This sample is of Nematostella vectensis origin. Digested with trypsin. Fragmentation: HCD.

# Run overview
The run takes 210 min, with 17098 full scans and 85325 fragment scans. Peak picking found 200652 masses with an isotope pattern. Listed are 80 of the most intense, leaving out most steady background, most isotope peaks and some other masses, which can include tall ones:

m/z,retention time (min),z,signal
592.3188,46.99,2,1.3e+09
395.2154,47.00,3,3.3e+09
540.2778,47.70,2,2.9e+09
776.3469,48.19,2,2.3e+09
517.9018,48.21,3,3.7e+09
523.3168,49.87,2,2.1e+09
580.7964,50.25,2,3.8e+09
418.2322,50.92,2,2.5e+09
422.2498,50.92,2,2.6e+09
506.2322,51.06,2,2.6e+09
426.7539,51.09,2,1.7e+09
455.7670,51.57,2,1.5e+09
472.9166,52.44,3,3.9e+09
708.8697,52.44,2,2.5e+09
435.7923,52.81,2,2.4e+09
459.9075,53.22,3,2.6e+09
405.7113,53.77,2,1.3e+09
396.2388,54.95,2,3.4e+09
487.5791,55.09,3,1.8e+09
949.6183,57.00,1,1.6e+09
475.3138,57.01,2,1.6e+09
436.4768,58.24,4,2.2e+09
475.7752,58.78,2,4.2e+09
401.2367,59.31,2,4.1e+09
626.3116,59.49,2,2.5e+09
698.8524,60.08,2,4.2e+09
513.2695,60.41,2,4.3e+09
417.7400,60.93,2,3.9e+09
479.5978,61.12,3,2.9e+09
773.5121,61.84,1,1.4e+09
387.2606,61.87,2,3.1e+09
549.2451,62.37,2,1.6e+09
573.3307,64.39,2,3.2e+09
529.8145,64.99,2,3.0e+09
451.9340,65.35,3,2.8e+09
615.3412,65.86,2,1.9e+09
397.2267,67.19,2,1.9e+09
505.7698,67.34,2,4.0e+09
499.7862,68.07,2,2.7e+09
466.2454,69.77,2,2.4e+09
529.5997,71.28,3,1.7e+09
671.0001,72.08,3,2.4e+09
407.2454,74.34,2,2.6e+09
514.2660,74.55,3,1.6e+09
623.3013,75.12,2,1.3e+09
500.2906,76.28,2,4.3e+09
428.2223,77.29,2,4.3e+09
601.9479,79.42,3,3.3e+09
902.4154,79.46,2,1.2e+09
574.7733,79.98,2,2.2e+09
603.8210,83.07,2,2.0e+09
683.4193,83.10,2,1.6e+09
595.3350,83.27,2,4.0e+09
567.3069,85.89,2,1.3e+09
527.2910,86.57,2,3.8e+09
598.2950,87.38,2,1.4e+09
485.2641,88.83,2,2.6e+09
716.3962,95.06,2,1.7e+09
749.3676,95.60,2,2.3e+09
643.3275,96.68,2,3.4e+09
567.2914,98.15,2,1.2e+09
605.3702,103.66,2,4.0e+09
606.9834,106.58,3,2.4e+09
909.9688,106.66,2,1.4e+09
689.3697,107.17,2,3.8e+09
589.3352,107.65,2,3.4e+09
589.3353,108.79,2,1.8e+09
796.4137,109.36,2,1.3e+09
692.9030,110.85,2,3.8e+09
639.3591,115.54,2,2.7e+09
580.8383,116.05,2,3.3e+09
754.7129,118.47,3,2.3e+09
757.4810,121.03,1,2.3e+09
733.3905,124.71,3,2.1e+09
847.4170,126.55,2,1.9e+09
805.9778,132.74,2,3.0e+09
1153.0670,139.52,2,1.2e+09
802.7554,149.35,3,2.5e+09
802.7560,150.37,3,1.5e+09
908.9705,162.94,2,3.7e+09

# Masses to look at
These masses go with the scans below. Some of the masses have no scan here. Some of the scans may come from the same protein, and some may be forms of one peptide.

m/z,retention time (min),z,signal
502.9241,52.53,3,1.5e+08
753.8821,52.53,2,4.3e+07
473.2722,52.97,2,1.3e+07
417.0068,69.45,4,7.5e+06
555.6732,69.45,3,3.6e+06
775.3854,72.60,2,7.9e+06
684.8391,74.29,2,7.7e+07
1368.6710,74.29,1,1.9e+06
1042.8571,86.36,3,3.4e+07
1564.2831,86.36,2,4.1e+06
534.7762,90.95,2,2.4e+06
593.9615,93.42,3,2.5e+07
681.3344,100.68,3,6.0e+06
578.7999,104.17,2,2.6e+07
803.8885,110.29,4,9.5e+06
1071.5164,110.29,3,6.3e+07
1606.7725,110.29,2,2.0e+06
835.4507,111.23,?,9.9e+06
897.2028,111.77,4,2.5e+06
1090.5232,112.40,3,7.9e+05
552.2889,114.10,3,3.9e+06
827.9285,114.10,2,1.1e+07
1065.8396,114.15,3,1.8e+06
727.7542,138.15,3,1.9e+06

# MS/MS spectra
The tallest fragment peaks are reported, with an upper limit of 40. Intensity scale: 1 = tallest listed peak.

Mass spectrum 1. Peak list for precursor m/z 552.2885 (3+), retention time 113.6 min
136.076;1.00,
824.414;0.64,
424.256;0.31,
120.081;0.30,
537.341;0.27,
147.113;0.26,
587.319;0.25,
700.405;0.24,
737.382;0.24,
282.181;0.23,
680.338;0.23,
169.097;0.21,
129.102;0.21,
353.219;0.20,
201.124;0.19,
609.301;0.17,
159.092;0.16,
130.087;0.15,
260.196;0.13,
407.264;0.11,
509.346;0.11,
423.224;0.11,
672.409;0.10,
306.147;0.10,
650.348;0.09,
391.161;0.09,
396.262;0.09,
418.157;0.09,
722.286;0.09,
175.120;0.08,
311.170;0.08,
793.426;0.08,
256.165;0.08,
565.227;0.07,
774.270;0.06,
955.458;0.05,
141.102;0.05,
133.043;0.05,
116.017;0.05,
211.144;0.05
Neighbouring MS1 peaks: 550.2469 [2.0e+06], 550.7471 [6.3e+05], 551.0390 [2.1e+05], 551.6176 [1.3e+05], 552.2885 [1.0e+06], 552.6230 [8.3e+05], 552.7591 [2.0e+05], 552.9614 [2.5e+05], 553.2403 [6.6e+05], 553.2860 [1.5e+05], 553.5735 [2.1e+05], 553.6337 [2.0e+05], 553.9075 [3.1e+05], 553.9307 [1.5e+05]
Ions assigned: y1 at 147.11 | y2 at 260.20 | y3 at 407.26 | y5 at 650.35 | y6 at 737.38 | y7 at 824.41 | y8 at 955.46 | b2 at 211.14 | b3 at 282.18 | b6 at 537.34 | b7 at 700.41 | y1-H2O at 129.10 | y1-NH3 at 130.09 | a6 at 509.35 | a7 at 672.41 | internal-PA-CO at 141.10 | internal-PA at 169.10 | internal-AIA at 256.17 | internal-AAY at 306.15 | internal-PAIA at 353.22 | internal-NEF at 391.16 | internal-SSNE at 418.16 | internal-PAIAA at 424.26 | internal-PAIAAY at 587.32 | imm F at 120.08 | imm Y at 136.08
Candidate: LPAIAAYMSSNEFIK
Probability correct: 0.99
Protein: glutathione transferase (NEMVEDRAFT_v1g184426, A7S183)

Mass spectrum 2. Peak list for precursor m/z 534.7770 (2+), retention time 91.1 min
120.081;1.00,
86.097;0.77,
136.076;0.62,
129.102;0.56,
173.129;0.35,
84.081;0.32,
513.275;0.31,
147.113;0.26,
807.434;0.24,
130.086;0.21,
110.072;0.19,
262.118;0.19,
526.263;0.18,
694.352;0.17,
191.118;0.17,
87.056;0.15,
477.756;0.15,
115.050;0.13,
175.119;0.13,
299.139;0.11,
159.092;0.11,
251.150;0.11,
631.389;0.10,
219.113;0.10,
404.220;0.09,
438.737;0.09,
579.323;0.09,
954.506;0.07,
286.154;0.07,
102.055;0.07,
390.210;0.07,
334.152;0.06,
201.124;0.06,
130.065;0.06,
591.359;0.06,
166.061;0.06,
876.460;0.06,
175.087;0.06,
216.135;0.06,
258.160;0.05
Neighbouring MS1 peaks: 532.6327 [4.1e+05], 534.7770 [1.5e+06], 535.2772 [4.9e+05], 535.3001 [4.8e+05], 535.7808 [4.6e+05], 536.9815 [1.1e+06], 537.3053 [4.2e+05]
Ions assigned: y1 at 147.11 | y4 at 579.32 | y5 at 694.35 | y6 at 807.43 | y6(2+) at 404.22 | y7 at 954.51 | y7(2+) at 477.76 | b1 at 115.05 | b2 at 262.12 | y1-H2O at 129.10 | y1-NH3 at 130.09 | a1 at 87.06 | precursor-NH3(2+) at 526.26 | imm K-NH3 at 84.08 | imm L/I at 86.10 | imm E at 102.06 | imm F at 120.08
Candidate: (+43.01)-AFLDRFEK
Probability correct: 0.85
Alternatives: none of these 0.15
Protein: glutathione transferase (NEMVEDRAFT_v1g184426, A7S183)

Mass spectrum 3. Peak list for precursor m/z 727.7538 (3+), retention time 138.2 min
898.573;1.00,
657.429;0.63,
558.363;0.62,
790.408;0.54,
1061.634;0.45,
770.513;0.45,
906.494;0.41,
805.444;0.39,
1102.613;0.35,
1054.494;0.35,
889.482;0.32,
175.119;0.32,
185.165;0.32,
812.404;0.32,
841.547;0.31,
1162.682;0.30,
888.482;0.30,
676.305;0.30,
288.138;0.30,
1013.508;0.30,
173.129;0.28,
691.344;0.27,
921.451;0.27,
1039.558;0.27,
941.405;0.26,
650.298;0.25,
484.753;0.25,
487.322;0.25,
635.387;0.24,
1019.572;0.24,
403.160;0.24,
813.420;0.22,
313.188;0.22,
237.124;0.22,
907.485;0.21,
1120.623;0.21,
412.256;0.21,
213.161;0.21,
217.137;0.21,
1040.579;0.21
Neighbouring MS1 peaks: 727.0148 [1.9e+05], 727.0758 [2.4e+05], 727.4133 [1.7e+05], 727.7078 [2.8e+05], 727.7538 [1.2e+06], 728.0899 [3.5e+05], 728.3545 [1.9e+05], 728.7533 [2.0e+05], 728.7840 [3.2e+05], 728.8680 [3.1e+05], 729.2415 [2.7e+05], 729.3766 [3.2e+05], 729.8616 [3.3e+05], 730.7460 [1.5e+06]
Ions assigned: y4 at 487.32 | y5 at 558.36 | y6 at 657.43 | y7 at 770.51 | y8 at 841.55 | y9 at 898.57 | y10 at 1061.63 | y11 at 1162.68 | b7 at 805.44 | b8 at 906.49 | b9 at 1019.57 | b10 at 1120.62 | b8-H2O at 888.48 | b10-H2O at 1102.61 | internal-LV-CO at 185.17 | internal-LV at 213.16 | internal-AQL at 313.19 | internal-LVAQ at 412.26 | b8-H2O M+1 at 889.48
Candidate: KVSTELFTLTYGALVAQLVK
Probability correct: 0.99
Protein: Trafficking protein particle complex subunit (NEMVEDRAFT_v1g175923, A7T063)

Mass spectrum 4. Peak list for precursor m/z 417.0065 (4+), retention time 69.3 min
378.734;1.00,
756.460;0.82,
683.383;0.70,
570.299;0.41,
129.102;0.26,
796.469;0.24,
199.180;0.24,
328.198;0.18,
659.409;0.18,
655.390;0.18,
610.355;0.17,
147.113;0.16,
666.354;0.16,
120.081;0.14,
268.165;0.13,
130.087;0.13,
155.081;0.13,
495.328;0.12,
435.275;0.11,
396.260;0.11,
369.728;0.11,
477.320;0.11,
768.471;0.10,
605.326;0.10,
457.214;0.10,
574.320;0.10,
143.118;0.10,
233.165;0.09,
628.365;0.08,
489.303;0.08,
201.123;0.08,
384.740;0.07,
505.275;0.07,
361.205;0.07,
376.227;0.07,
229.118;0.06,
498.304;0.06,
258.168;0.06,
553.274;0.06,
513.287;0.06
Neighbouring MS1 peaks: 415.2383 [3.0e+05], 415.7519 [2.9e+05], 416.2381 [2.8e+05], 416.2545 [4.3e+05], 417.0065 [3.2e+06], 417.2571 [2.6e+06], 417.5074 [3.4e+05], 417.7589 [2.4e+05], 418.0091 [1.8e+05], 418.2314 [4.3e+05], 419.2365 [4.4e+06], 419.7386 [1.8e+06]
Ions assigned: y1 at 147.11 | y3 at 361.21 | y4 at 489.30 | y6 at 659.41 | y7 at 756.46 | y7(2+) at 378.73 | y8(2+) at 435.28 | b4 at 498.30 | b6 at 683.38 | b7 at 796.47 | y1-H2O at 129.10 | y1-NH3 at 130.09 | y7-H2O(2+) at 369.73 | b6-NH3 at 666.35 | a2 at 199.18 | a6 at 655.39 | a7 at 768.47 | internal-PG at 155.08 | internal-IPG at 268.17 | internal-PGIK at 396.26 | internal-RDQG at 457.21 | internal-PGIKV at 495.33 | internal-PGIKVD at 610.36
Candidate: LLRDQGIIPGIKVDK
Probability correct: 0.99
Protein: Fructose-bisphosphate aldolase (NEMVEDRAFT_v1g244812, A7SF13)

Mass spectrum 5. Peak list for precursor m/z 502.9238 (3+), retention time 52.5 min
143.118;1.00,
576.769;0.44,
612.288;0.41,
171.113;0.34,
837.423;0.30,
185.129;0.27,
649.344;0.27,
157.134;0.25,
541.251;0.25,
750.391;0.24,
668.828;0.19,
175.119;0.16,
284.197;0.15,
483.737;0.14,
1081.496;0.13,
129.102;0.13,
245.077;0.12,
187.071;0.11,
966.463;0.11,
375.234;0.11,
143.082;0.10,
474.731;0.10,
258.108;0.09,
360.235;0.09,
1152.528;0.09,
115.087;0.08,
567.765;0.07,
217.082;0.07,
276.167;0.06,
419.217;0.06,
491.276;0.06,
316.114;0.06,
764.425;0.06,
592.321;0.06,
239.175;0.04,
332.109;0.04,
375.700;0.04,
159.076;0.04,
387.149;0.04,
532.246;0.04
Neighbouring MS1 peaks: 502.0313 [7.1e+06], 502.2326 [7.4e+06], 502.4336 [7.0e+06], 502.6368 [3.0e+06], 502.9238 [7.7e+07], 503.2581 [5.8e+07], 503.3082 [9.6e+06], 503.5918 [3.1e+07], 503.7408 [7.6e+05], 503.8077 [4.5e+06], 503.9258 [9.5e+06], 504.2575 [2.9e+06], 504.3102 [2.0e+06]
Ions assigned: y1 at 175.12 | y3 at 360.24 | y4 at 491.28 | y5 at 592.32 | y6 at 649.34 | y7 at 750.39 | y7(2+) at 375.70 | y8 at 837.42 | y8(2+) at 419.22 | y9 at 966.46 | y9(2+) at 483.74 | y10 at 1081.50 | y10(2+) at 541.25 | y11 at 1152.53 | y11(2+) at 576.77 | y12(2+) at 612.29 | y13(2+) at 668.83 | b2 at 171.11 | b3 at 284.20 | y9-H2O(2+) at 474.73 | y10-H2O(2+) at 532.25 | y11-H2O(2+) at 567.77 | a2 at 143.12 | internal-AA-CO at 115.09 | internal-AA at 143.08 | internal-LA-CO at 157.13 | internal-TG at 159.08 | internal-LA at 185.13 | internal-AD at 187.07 | internal-ES at 217.08 | internal-DE at 245.08 | internal-AAD at 258.11 | internal-ADE at 316.11 | internal-DES at 332.11 | internal-AADE at 387.15
Candidate: GILAADESTGTMGKR
Probability correct: 0.99
Protein: Fructose-bisphosphate aldolase (NEMVEDRAFT_v1g244812, A7SF13)

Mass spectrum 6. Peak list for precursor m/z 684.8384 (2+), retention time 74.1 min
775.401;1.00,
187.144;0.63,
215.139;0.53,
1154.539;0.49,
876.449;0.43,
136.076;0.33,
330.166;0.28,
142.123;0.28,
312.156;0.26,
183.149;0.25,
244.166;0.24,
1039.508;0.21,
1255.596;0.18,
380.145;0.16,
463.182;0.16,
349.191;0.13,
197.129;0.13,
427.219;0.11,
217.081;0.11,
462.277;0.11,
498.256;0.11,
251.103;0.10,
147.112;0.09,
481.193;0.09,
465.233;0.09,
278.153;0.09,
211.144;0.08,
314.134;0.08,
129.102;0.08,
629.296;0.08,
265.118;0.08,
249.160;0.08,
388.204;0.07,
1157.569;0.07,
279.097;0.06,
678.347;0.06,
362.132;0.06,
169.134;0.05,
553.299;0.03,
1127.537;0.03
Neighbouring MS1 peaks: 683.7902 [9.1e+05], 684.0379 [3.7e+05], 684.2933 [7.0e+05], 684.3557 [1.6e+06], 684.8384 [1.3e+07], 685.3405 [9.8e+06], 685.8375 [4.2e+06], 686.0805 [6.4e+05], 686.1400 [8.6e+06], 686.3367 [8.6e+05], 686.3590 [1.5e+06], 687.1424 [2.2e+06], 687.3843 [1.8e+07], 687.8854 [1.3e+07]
Ions assigned: y1 at 147.11 | y2 at 278.15 | y3 at 349.19 | y4 at 462.28 | y6 at 678.35 | y7 at 775.40 | y7(2+) at 388.20 | y8 at 876.45 | y9 at 1039.51 | y10 at 1154.54 | y11 at 1255.60 | b2 at 215.14 | b3 at 330.17 | y1-H2O at 129.10 | b2-H2O at 197.13 | b3-H2O at 312.16 | a2 at 187.14 | internal-TD at 217.08 | internal-DY-CO at 251.10 | internal-YT at 265.12 | internal-DY at 279.10 | internal-PSE at 314.13 | internal-TDY-H2O at 362.13 | internal-TDY at 380.15 | internal-PSEL at 427.22 | internal-TDYT at 481.19 | internal-PSELA at 498.26 | internal-PSELAM at 629.30 | imm Y at 136.08
Candidate: ITDYTPSELAMK
Probability correct: 0.99
Protein: Fructose-bisphosphate aldolase (NEMVEDRAFT_v1g244812, A7SF13)

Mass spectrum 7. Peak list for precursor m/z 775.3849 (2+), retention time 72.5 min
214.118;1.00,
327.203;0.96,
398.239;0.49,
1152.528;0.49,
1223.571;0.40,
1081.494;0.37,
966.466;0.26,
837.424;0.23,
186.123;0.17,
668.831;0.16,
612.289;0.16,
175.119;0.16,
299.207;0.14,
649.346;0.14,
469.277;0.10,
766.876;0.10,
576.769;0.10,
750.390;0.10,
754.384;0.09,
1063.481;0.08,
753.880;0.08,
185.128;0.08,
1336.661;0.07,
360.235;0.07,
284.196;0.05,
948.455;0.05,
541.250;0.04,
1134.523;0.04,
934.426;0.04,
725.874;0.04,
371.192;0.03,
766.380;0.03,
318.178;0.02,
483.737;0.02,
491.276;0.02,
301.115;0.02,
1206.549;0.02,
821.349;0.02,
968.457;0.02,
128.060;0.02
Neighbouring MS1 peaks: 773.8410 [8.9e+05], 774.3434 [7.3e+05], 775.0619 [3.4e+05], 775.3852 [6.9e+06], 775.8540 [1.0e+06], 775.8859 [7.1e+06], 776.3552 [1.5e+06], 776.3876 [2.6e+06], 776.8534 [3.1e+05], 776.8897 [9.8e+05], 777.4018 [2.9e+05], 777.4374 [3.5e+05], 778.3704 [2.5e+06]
Compared with scan 5, the neutral mass is about 43.01 Da heavier. Recurring here: that scan's y9, y9(2+), y10, y10(2+), y11, y11(2+), y12(2+) and y13(2+). Shifted by that mass: scan 5's b2 to 214.12, b3 to 327.20.
Ions assigned: y1 at 175.12 | y3 at 360.24 | y4 at 491.28 | y6 at 649.35 | y7 at 750.39 | y8 at 837.42 | y9 at 966.47 | y9(2+) at 483.74 | y10 at 1081.49 | y10(2+) at 541.25 | y11 at 1152.53 | y11(2+) at 576.77 | y12 at 1223.57 | y12(2+) at 612.29 | y13 at 1336.66 | y13(2+) at 668.83 | b2 at 214.12 | b3 at 327.20 | b4 at 398.24 | b5 at 469.28 | y9-H2O at 948.46 | y10-H2O at 1063.48 | y11-H2O at 1134.52 | y12-NH3 at 1206.55 | a2 at 186.12 | a3 at 299.21 | precursor-H2O(2+) at 766.38 | precursor-NH3(2+) at 766.88 | internal-LA at 185.13 | internal-LAAD at 371.19
Candidate: (+43.01)-GILAADESTGTMGKR
Probability correct: 0.90
Protein: Fructose-bisphosphate aldolase (NEMVEDRAFT_v1g244812, A7SF13)

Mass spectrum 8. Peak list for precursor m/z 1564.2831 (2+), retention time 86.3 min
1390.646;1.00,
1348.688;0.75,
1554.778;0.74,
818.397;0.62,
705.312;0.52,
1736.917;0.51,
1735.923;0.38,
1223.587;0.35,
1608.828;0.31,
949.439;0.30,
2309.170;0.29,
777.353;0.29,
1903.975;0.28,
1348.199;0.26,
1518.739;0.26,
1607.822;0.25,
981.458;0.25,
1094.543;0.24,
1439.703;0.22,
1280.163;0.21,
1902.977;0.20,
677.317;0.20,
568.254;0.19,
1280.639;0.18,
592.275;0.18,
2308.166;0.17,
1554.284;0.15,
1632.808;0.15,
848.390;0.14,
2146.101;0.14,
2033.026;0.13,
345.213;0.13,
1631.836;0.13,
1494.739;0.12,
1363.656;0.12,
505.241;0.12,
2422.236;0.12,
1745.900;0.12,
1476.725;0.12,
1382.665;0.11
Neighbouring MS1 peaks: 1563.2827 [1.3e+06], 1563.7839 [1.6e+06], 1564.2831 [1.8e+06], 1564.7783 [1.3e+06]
Ions assigned: y3 at 345.21 | y4 at 505.24 | y5 at 592.28 | y7 at 777.35 | y8 at 848.39 | y9 at 949.44 | y13 at 1390.65 | y14 at 1518.74 | y15 at 1631.84 | y18 at 1902.98 | y21 at 2308.17 | b5 at 568.25 | b6 at 705.31 | b7 at 818.40 | b8 at 981.46 | b9 at 1094.54 | b10 at 1223.59 | b13 at 1494.74 | b14 at 1607.82 | b15 at 1735.92 | b26(2+) at 1439.70 | b12-H2O at 1363.66 | b13-H2O at 1476.73 | b25-NH3(2+) at 1382.67 | a6 at 677.32 | precursor-H2O(2+) at 1554.28 | precursor-NH3(2+) at 1554.78 | b14 M+1 at 1608.83 | b15 M+1 at 1736.92 | y18 M+1 at 1903.98 | y21 M+1 at 2309.17
Candidate: ALMDHHIYLEGTLLKPNMVTAGQSC(+57.02)PTK picked at isotope +2
Probability correct: 0.99
Protein: Fructose-bisphosphate aldolase (NEMVEDRAFT_v1g244812, A7SF13)

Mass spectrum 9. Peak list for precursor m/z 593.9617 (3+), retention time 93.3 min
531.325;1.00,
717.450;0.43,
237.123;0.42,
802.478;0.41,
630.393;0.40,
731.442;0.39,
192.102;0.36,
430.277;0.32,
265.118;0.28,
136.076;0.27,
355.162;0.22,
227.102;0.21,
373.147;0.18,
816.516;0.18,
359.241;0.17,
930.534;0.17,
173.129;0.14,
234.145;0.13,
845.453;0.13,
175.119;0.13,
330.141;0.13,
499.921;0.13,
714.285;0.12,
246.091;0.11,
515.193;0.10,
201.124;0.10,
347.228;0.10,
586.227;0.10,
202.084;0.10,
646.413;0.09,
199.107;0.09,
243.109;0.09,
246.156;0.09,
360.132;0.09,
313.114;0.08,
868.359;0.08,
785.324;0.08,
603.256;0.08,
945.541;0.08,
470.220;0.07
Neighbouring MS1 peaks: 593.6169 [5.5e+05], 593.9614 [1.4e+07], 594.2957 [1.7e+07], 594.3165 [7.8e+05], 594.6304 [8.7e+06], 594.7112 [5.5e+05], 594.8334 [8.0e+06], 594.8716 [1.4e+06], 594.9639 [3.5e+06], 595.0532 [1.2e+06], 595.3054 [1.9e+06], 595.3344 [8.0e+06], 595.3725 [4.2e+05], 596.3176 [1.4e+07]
Ions assigned: y1 at 175.12 | y2 at 246.16 | y3 at 359.24 | y4 at 430.28 | y5 at 531.33 | y6 at 630.39 | y7 at 731.44 | y8 at 802.48 | y9 at 930.53 | b2 at 265.12 | a2 at 237.12 | internal-TV-CO at 173.13 | internal-TP at 199.11 | internal-TV at 201.12 | internal-PE at 227.10 | internal-PEQ at 355.16 | internal-QC(+57.02)A at 360.13 | internal-PEQC(+57.02) at 515.19 | internal-PEQC(+57.02)A at 586.23 | internal-PEQC(+57.02)AQ at 714.29 | imm Y at 136.08
Candidate: YTPEQC(+57.02)AQATVTALAR
Probability correct: 0.99
Protein: Fructose-bisphosphate aldolase (NEMVEDRAFT_v1g244812, A7SF13)

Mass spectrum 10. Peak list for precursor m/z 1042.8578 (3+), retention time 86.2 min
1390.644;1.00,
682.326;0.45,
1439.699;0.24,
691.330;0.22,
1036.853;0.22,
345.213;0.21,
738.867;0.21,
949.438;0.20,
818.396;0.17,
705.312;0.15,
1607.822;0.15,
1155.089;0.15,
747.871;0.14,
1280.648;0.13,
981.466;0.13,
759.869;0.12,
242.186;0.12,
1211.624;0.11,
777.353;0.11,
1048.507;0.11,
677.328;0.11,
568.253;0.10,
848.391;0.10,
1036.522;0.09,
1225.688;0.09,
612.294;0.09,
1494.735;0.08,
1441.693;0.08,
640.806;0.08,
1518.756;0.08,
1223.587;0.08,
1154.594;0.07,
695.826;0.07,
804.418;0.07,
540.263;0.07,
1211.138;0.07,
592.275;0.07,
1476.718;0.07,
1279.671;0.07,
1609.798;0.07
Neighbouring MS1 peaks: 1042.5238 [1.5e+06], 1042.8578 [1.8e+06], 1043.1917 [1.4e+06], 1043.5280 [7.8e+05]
Ions assigned: y3 at 345.21 | y5 at 592.28 | y7 at 777.35 | y8 at 848.39 | y9 at 949.44 | y10 at 1048.51 | y13 at 1390.64 | y13(2+) at 695.83 | y14(2+) at 759.87 | y21(2+) at 1154.59 | y22(2+) at 1211.14 | b5 at 568.25 | b6 at 705.31 | b7 at 818.40 | b8 at 981.47 | b10 at 1223.59 | b10(2+) at 612.29 | b11(2+) at 640.81 | b12(2+) at 691.33 | b13 at 1494.74 | b13(2+) at 747.87 | b14 at 1607.82 | b14(2+) at 804.42 | b26(2+) at 1439.70 | b12-H2O(2+) at 682.33 | b13-H2O at 1476.72 | b13-H2O(2+) at 738.87 | a5 at 540.26 | precursor-H2O(3+) at 1036.52 | precursor-NH3(3+) at 1036.85 | internal-LK at 242.19 | y21(2+) M+1 at 1155.09
Candidate: ALMDHHIYLEGTLLKPNMVTAGQSC(+57.02)PTK picked at isotope +1
Probability correct: 0.99
Protein: Fructose-bisphosphate aldolase (NEMVEDRAFT_v1g244812, A7SF13)

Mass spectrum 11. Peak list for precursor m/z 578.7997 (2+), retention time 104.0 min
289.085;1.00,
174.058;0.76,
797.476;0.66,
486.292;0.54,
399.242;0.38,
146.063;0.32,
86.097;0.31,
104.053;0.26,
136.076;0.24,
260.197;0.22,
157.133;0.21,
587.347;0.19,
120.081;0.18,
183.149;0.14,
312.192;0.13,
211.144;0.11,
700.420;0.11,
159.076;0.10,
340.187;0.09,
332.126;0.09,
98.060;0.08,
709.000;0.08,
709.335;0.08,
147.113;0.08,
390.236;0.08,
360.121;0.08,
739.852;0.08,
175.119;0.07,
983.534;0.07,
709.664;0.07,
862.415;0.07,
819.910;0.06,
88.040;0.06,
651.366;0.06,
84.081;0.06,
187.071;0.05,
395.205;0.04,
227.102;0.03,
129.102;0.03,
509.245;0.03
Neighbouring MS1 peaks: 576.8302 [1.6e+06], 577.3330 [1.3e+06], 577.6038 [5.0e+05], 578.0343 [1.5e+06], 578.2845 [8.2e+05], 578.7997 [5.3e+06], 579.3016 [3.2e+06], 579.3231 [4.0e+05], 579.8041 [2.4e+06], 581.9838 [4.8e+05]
Ions assigned: y1 at 147.11 | y2 at 260.20 | y4 at 486.29 | y6 at 700.42 | y7 at 797.48 | y7(2+) at 399.24 | y9 at 983.53 | b1 at 174.06 | b2 at 289.09 | b3 at 360.12 | y1-H2O at 129.10 | y7-H2O(2+) at 390.24 | a1 at 146.06 | a3 at 332.13 | internal-DA-CO at 159.08 | internal-PL-CO at 183.15 | internal-DA at 187.07 | internal-PL at 211.14 | internal-PE at 227.10 | internal-PLT at 312.19 | internal-PEL at 340.19 | internal-PLTPEL at 651.37 | imm K-NH3 at 84.08 | imm L/I at 86.10 | imm D at 88.04 | imm M at 104.05
Candidate: (+42.01)-MDAPLTPELK
Probability correct: 0.99
Protein: Fructose-bisphosphate aldolase (NEMVEDRAFT_v1g244812, A7SF13)

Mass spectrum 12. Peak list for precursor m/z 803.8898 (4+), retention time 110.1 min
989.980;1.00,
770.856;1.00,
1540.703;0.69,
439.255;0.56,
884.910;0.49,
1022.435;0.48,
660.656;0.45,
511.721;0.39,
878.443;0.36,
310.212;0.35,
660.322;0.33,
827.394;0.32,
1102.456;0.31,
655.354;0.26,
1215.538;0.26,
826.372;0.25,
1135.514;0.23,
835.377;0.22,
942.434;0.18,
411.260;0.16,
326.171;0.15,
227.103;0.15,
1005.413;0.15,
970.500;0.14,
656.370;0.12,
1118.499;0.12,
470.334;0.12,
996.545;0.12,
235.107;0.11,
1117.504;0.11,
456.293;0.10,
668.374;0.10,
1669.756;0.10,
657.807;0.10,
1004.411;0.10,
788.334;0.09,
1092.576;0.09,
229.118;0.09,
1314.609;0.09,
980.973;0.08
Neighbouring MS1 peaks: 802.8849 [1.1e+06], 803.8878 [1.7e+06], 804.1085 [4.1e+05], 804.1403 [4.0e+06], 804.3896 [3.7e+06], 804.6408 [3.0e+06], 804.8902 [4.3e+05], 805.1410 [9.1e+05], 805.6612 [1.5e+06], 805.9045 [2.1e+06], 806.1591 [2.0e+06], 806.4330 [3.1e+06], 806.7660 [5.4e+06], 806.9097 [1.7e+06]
Ions assigned: y5 at 655.35 | y7 at 827.39 | y8 at 942.43 | y9 at 1102.46 | y10 at 1215.54 | y11 at 1314.61 | y11(2+) at 657.81 | y13 at 1540.70 | y13(2+) at 770.86 | y14 at 1669.76 | y14(2+) at 835.38 | y15(2+) at 884.91 | y17(2+) at 989.98 | y17(3+) at 660.32 | b2 at 235.11 | b9 at 1022.44 | b10 at 1135.51 | y14-H2O(2+) at 826.37 | y17-H2O(2+) at 980.97 | b9-NH3 at 1005.41 | b10-H2O at 1117.50 | b10-NH3 at 1118.50 | internal-EP at 227.10 | internal-VE at 229.12 | internal-LVP at 310.21 | internal-VEP at 326.17 | internal-PIVE at 439.26 | y17(3+) M+1 at 660.66
Candidate: YASIC(+57.02)QQNGLVPIVEPEVLC(+57.02)DGDHTLER
Probability correct: 0.90
Protein: Fructose-bisphosphate aldolase (NEMVEDRAFT_v1g244812, A7SF13)

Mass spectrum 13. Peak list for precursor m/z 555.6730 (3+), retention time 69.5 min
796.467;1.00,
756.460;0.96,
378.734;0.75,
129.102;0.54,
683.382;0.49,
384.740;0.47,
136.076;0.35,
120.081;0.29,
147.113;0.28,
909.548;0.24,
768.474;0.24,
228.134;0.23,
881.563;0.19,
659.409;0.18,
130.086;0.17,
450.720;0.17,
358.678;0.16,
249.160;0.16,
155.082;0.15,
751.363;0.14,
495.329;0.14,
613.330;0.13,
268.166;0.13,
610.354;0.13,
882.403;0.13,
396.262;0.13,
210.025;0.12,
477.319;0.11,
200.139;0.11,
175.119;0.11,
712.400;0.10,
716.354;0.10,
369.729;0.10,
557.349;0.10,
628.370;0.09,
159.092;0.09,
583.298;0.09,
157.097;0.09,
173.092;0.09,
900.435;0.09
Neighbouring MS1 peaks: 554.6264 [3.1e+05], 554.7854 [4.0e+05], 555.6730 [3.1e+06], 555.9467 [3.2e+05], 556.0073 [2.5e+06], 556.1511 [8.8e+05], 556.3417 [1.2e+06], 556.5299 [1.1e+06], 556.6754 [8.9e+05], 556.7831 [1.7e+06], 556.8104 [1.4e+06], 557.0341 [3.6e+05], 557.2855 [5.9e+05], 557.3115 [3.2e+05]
The same neutral mass as scan 4, in a different charge state and at about the same time. Shared peaks include scan 4's b6, b7, y1, y6, y7 and y7(2+).
Ions assigned: y1 at 147.11 | y6 at 659.41 | y7 at 756.46 | y7(2+) at 378.73 | b6 at 683.38 | b7 at 796.47 | b8 at 909.55 | y1-H2O at 129.10 | y1-NH3 at 130.09 | y7-H2O(2+) at 369.73 | a7 at 768.47 | internal-PG at 155.08 | internal-IPG at 268.17 | internal-PGIK at 396.26 | internal-PGIKV at 495.33 | internal-PGIKVD at 610.35
Candidate: LLRDQGIIPGIKVDK
Probability correct: 0.90
Protein: Fructose-bisphosphate aldolase (NEMVEDRAFT_v1g244812, A7SF13)

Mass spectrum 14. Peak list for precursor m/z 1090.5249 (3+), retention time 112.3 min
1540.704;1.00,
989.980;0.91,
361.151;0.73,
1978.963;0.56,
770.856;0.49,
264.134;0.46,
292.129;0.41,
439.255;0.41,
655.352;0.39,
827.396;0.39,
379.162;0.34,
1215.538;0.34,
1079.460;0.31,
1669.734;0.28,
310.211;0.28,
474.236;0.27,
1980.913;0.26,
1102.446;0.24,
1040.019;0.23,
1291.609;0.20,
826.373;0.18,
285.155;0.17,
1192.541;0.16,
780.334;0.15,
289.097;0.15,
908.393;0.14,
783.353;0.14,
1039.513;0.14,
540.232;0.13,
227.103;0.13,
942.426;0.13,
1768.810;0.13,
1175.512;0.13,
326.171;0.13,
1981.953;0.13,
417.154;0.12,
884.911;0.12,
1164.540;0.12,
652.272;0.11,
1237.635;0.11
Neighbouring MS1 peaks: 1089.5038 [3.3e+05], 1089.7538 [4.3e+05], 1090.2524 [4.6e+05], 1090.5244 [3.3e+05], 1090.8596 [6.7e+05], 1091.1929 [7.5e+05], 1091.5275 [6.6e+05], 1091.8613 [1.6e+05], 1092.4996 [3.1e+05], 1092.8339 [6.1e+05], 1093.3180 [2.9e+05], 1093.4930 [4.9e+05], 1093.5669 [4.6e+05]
Against scan 12, this peptide measures about 57.02 Da heavier. Shared peaks include scan 12's y7, y8, y10, y13, y13(2+), y14, y15(2+) and y17(2+). Shifted by that mass: scan 12's b2 to 292.13, b9 to 1079.46, b10 to 1192.54.
Ions assigned: y5 at 655.35 | y7 at 827.40 | y8 at 942.43 | y10 at 1215.54 | y13 at 1540.70 | y13(2+) at 770.86 | y14 at 1669.73 | y15 at 1768.81 | y15(2+) at 884.91 | y17 at 1978.96 | y17(2+) at 989.98 | y18(2+) at 1039.51 | b2 at 292.13 | b3 at 379.16 | b5 at 652.27 | b6 at 780.33 | b7 at 908.39 | b9 at 1079.46 | b10 at 1192.54 | b11 at 1291.61 | y14-H2O(2+) at 826.37 | b3-H2O at 361.15 | b4-H2O at 474.24 | b10-NH3 at 1175.51 | a2 at 264.13 | a10 at 1164.54 | internal-EP at 227.10 | internal-NGL at 285.16 | internal-C(+57.02)Q at 289.10 | internal-LVP at 310.21 | internal-VEP at 326.17 | internal-C(+57.02)QQ at 417.15 | internal-PIVE at 439.26 | y18(2+) M+1 at 1040.02
Candidate: (+57.02)-YASIC(+57.02)QQNGLVPIVEPEVLC(+57.02)DGDHTLER
Probability correct: 0.75
Alternatives: none of these 0.25
Protein: Fructose-bisphosphate aldolase (NEMVEDRAFT_v1g244812, A7SF13), if the peptide is right

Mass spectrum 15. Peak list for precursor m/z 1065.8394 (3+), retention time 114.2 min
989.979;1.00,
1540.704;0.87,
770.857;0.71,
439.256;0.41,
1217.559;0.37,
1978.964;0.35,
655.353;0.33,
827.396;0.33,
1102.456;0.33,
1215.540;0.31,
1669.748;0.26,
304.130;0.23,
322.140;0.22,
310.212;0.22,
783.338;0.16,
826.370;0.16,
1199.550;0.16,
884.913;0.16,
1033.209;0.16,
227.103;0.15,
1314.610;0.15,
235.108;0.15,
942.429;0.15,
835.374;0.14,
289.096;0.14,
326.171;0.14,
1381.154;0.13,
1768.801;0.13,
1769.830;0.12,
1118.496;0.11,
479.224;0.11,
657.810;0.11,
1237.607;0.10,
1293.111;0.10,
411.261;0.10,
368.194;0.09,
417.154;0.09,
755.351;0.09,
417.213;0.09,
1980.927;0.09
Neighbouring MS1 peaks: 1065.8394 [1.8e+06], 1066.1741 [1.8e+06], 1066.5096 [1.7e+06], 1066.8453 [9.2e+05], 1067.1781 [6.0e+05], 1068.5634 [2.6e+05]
Ions assigned: y5 at 655.35 | y7 at 827.40 | y8 at 942.43 | y9 at 1102.46 | y10 at 1215.54 | y11(2+) at 657.81 | y13 at 1540.70 | y13(2+) at 770.86 | y14 at 1669.75 | y14(2+) at 835.37 | y15 at 1768.80 | y15(2+) at 884.91 | y17 at 1978.96 | y17(2+) at 989.98 | y24(2+) at 1381.15 | b2 at 235.11 | b3 at 322.14 | b10 at 1118.50 | b11 at 1217.56 | b12 at 1314.61 | y14-H2O(2+) at 826.37 | b3-H2O at 304.13 | b4-H2O at 417.21 | b11-H2O at 1199.55 | internal-EP at 227.10 | internal-C(+57.02)Q at 289.10 | internal-LVP at 310.21 | internal-VEP at 326.17 | internal-C(+57.02)QQ at 417.15 | internal-PIVE at 439.26
Candidate: YASIC(+57.02)QQN(-17.03)GLVPIVEPEVLC(+57.02)DGDHTLER
Probability correct: 0.45
Alternatives: YASIC(+57.02)Q(-17.03)QNGLVPIVEPEVLC(+57.02)DGDHTLER 0.15; YASIC(+57.02)QQ(-17.03)NGLVPIVEPEVLC(+57.02)DGDHTLER 0.15; none of these 0.25
Protein: Fructose-bisphosphate aldolase (NEMVEDRAFT_v1g244812, A7SF13), if the peptide is right

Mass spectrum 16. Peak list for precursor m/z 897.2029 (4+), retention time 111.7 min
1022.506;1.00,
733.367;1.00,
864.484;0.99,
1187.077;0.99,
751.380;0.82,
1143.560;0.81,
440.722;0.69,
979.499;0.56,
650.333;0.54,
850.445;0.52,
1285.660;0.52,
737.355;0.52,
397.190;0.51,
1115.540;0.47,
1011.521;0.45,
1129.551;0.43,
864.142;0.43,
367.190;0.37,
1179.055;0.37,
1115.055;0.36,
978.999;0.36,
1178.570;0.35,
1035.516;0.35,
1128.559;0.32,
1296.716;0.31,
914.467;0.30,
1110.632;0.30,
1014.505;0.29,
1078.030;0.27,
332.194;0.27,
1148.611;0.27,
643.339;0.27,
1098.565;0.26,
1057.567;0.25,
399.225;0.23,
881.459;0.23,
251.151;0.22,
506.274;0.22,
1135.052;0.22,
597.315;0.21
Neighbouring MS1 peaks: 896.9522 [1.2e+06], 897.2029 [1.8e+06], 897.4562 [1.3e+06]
Ions assigned: y3 at 332.19 | y6 at 737.36 | y9 at 1035.52 | y10 at 1148.61 | y11 at 1285.66 | y11(2+) at 643.34 | y16(2+) at 914.47 | y17(2+) at 979.00 | y18(2+) at 1022.51 | y20(2+) at 1115.06 | y21(2+) at 1143.56 | y22(2+) at 1187.08 | y32(3+) at 1128.56 | b6 at 597.32 | b8 at 751.38 | b9 at 850.45 | b11 at 1098.57 | y19-NH3(2+) at 1078.03 | y21-NH3(2+) at 1135.05 | y22-NH3(2+) at 1178.57 | b8-H2O at 733.37 | internal-IH at 251.15 | internal-PPAM at 397.19 | y17(2+) M+1 at 979.50
Candidate: TVPPAMPGVTFLSGGQSEEQATIHLNAINQYQGK picked at isotope +2
Probability correct: 0.90
Protein: Fructose-bisphosphate aldolase (NEMVEDRAFT_v1g244812, A7SF13)

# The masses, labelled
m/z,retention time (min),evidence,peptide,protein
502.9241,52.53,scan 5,GILAADESTGTMGKR,Fructose-bisphosphate aldolase (A7SF13)
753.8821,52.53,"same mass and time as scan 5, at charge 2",GILAADESTGTMGKR,Fructose-bisphosphate aldolase (A7SF13)
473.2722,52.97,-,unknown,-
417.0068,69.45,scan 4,LLRDQGIIPGIKVDK,Fructose-bisphosphate aldolase (A7SF13)
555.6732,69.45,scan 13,LLRDQGIIPGIKVDK,Fructose-bisphosphate aldolase (A7SF13)
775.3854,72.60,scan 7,(+43.01)-GILAADESTGTMGKR,Fructose-bisphosphate aldolase (A7SF13)
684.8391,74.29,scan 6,ITDYTPSELAMK,Fructose-bisphosphate aldolase (A7SF13)
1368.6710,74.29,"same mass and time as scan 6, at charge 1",ITDYTPSELAMK,Fructose-bisphosphate aldolase (A7SF13)
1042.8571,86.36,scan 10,ALMDHHIYLEGTLLKPNMVTAGQSC(+57.02)PTK picked at isotope +1,Fructose-bisphosphate aldolase (A7SF13)
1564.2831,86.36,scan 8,ALMDHHIYLEGTLLKPNMVTAGQSC(+57.02)PTK picked at isotope +2,Fructose-bisphosphate aldolase (A7SF13)
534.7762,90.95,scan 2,(+43.01)-AFLDRFEK,glutathione transferase (A7S183)
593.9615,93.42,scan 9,YTPEQC(+57.02)AQATVTALAR,Fructose-bisphosphate aldolase (A7SF13)
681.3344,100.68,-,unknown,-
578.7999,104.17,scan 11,(+42.01)-MDAPLTPELK,Fructose-bisphosphate aldolase (A7SF13)
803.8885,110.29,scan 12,YASIC(+57.02)QQNGLVPIVEPEVLC(+57.02)DGDHTLER,Fructose-bisphosphate aldolase (A7SF13)
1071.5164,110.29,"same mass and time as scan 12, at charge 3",YASIC(+57.02)QQNGLVPIVEPEVLC(+57.02)DGDHTLER,Fructose-bisphosphate aldolase (A7SF13)
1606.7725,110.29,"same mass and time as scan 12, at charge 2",YASIC(+57.02)QQNGLVPIVEPEVLC(+57.02)DGDHTLER,Fructose-bisphosphate aldolase (A7SF13)
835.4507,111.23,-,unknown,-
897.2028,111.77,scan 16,TVPPAMPGVTFLSGGQSEEQATIHLNAINQYQGK picked at isotope +2,Fructose-bisphosphate aldolase (A7SF13)
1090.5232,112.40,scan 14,(+57.02)-YASIC(+57.02)QQNGLVPIVEPEVLC(+57.02)DGDHTLER (uncertain),"Fructose-bisphosphate aldolase (A7SF13), if the peptide is right"
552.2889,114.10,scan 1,LPAIAAYMSSNEFIK,glutathione transferase (A7S183)
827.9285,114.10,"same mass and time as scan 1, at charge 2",LPAIAAYMSSNEFIK,glutathione transferase (A7S183)
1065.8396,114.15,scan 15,YASIC(+57.02)QQN(-17.03)GLVPIVEPEVLC(+57.02)DGDHTLER (only a guess),"Fructose-bisphosphate aldolase (A7SF13), if the peptide is right"
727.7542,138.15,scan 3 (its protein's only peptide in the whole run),KVSTELFTLTYGALVAQLVK,Trafficking protein particle complex subunit (A7T063) (rests on one peptide)

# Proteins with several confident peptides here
- Scans 1 and 2: 2 peptides of glutathione transferase (NEMVEDRAFT_v1g184426, A7S183). These scans cover residues 182-204 of its 215 residues.
- Scans 4, 5, 6, 7, 8, 9, 10, 11, 12, 13 and 16: 8 peptides of Fructose-bisphosphate aldolase (NEMVEDRAFT_v1g244812, A7SF13). These scans cover residues 1-10, 26-40, 94-108, 152-163, 172-199 and 214-291 of its 360 residues. Scans 14 and 15 may belong here too.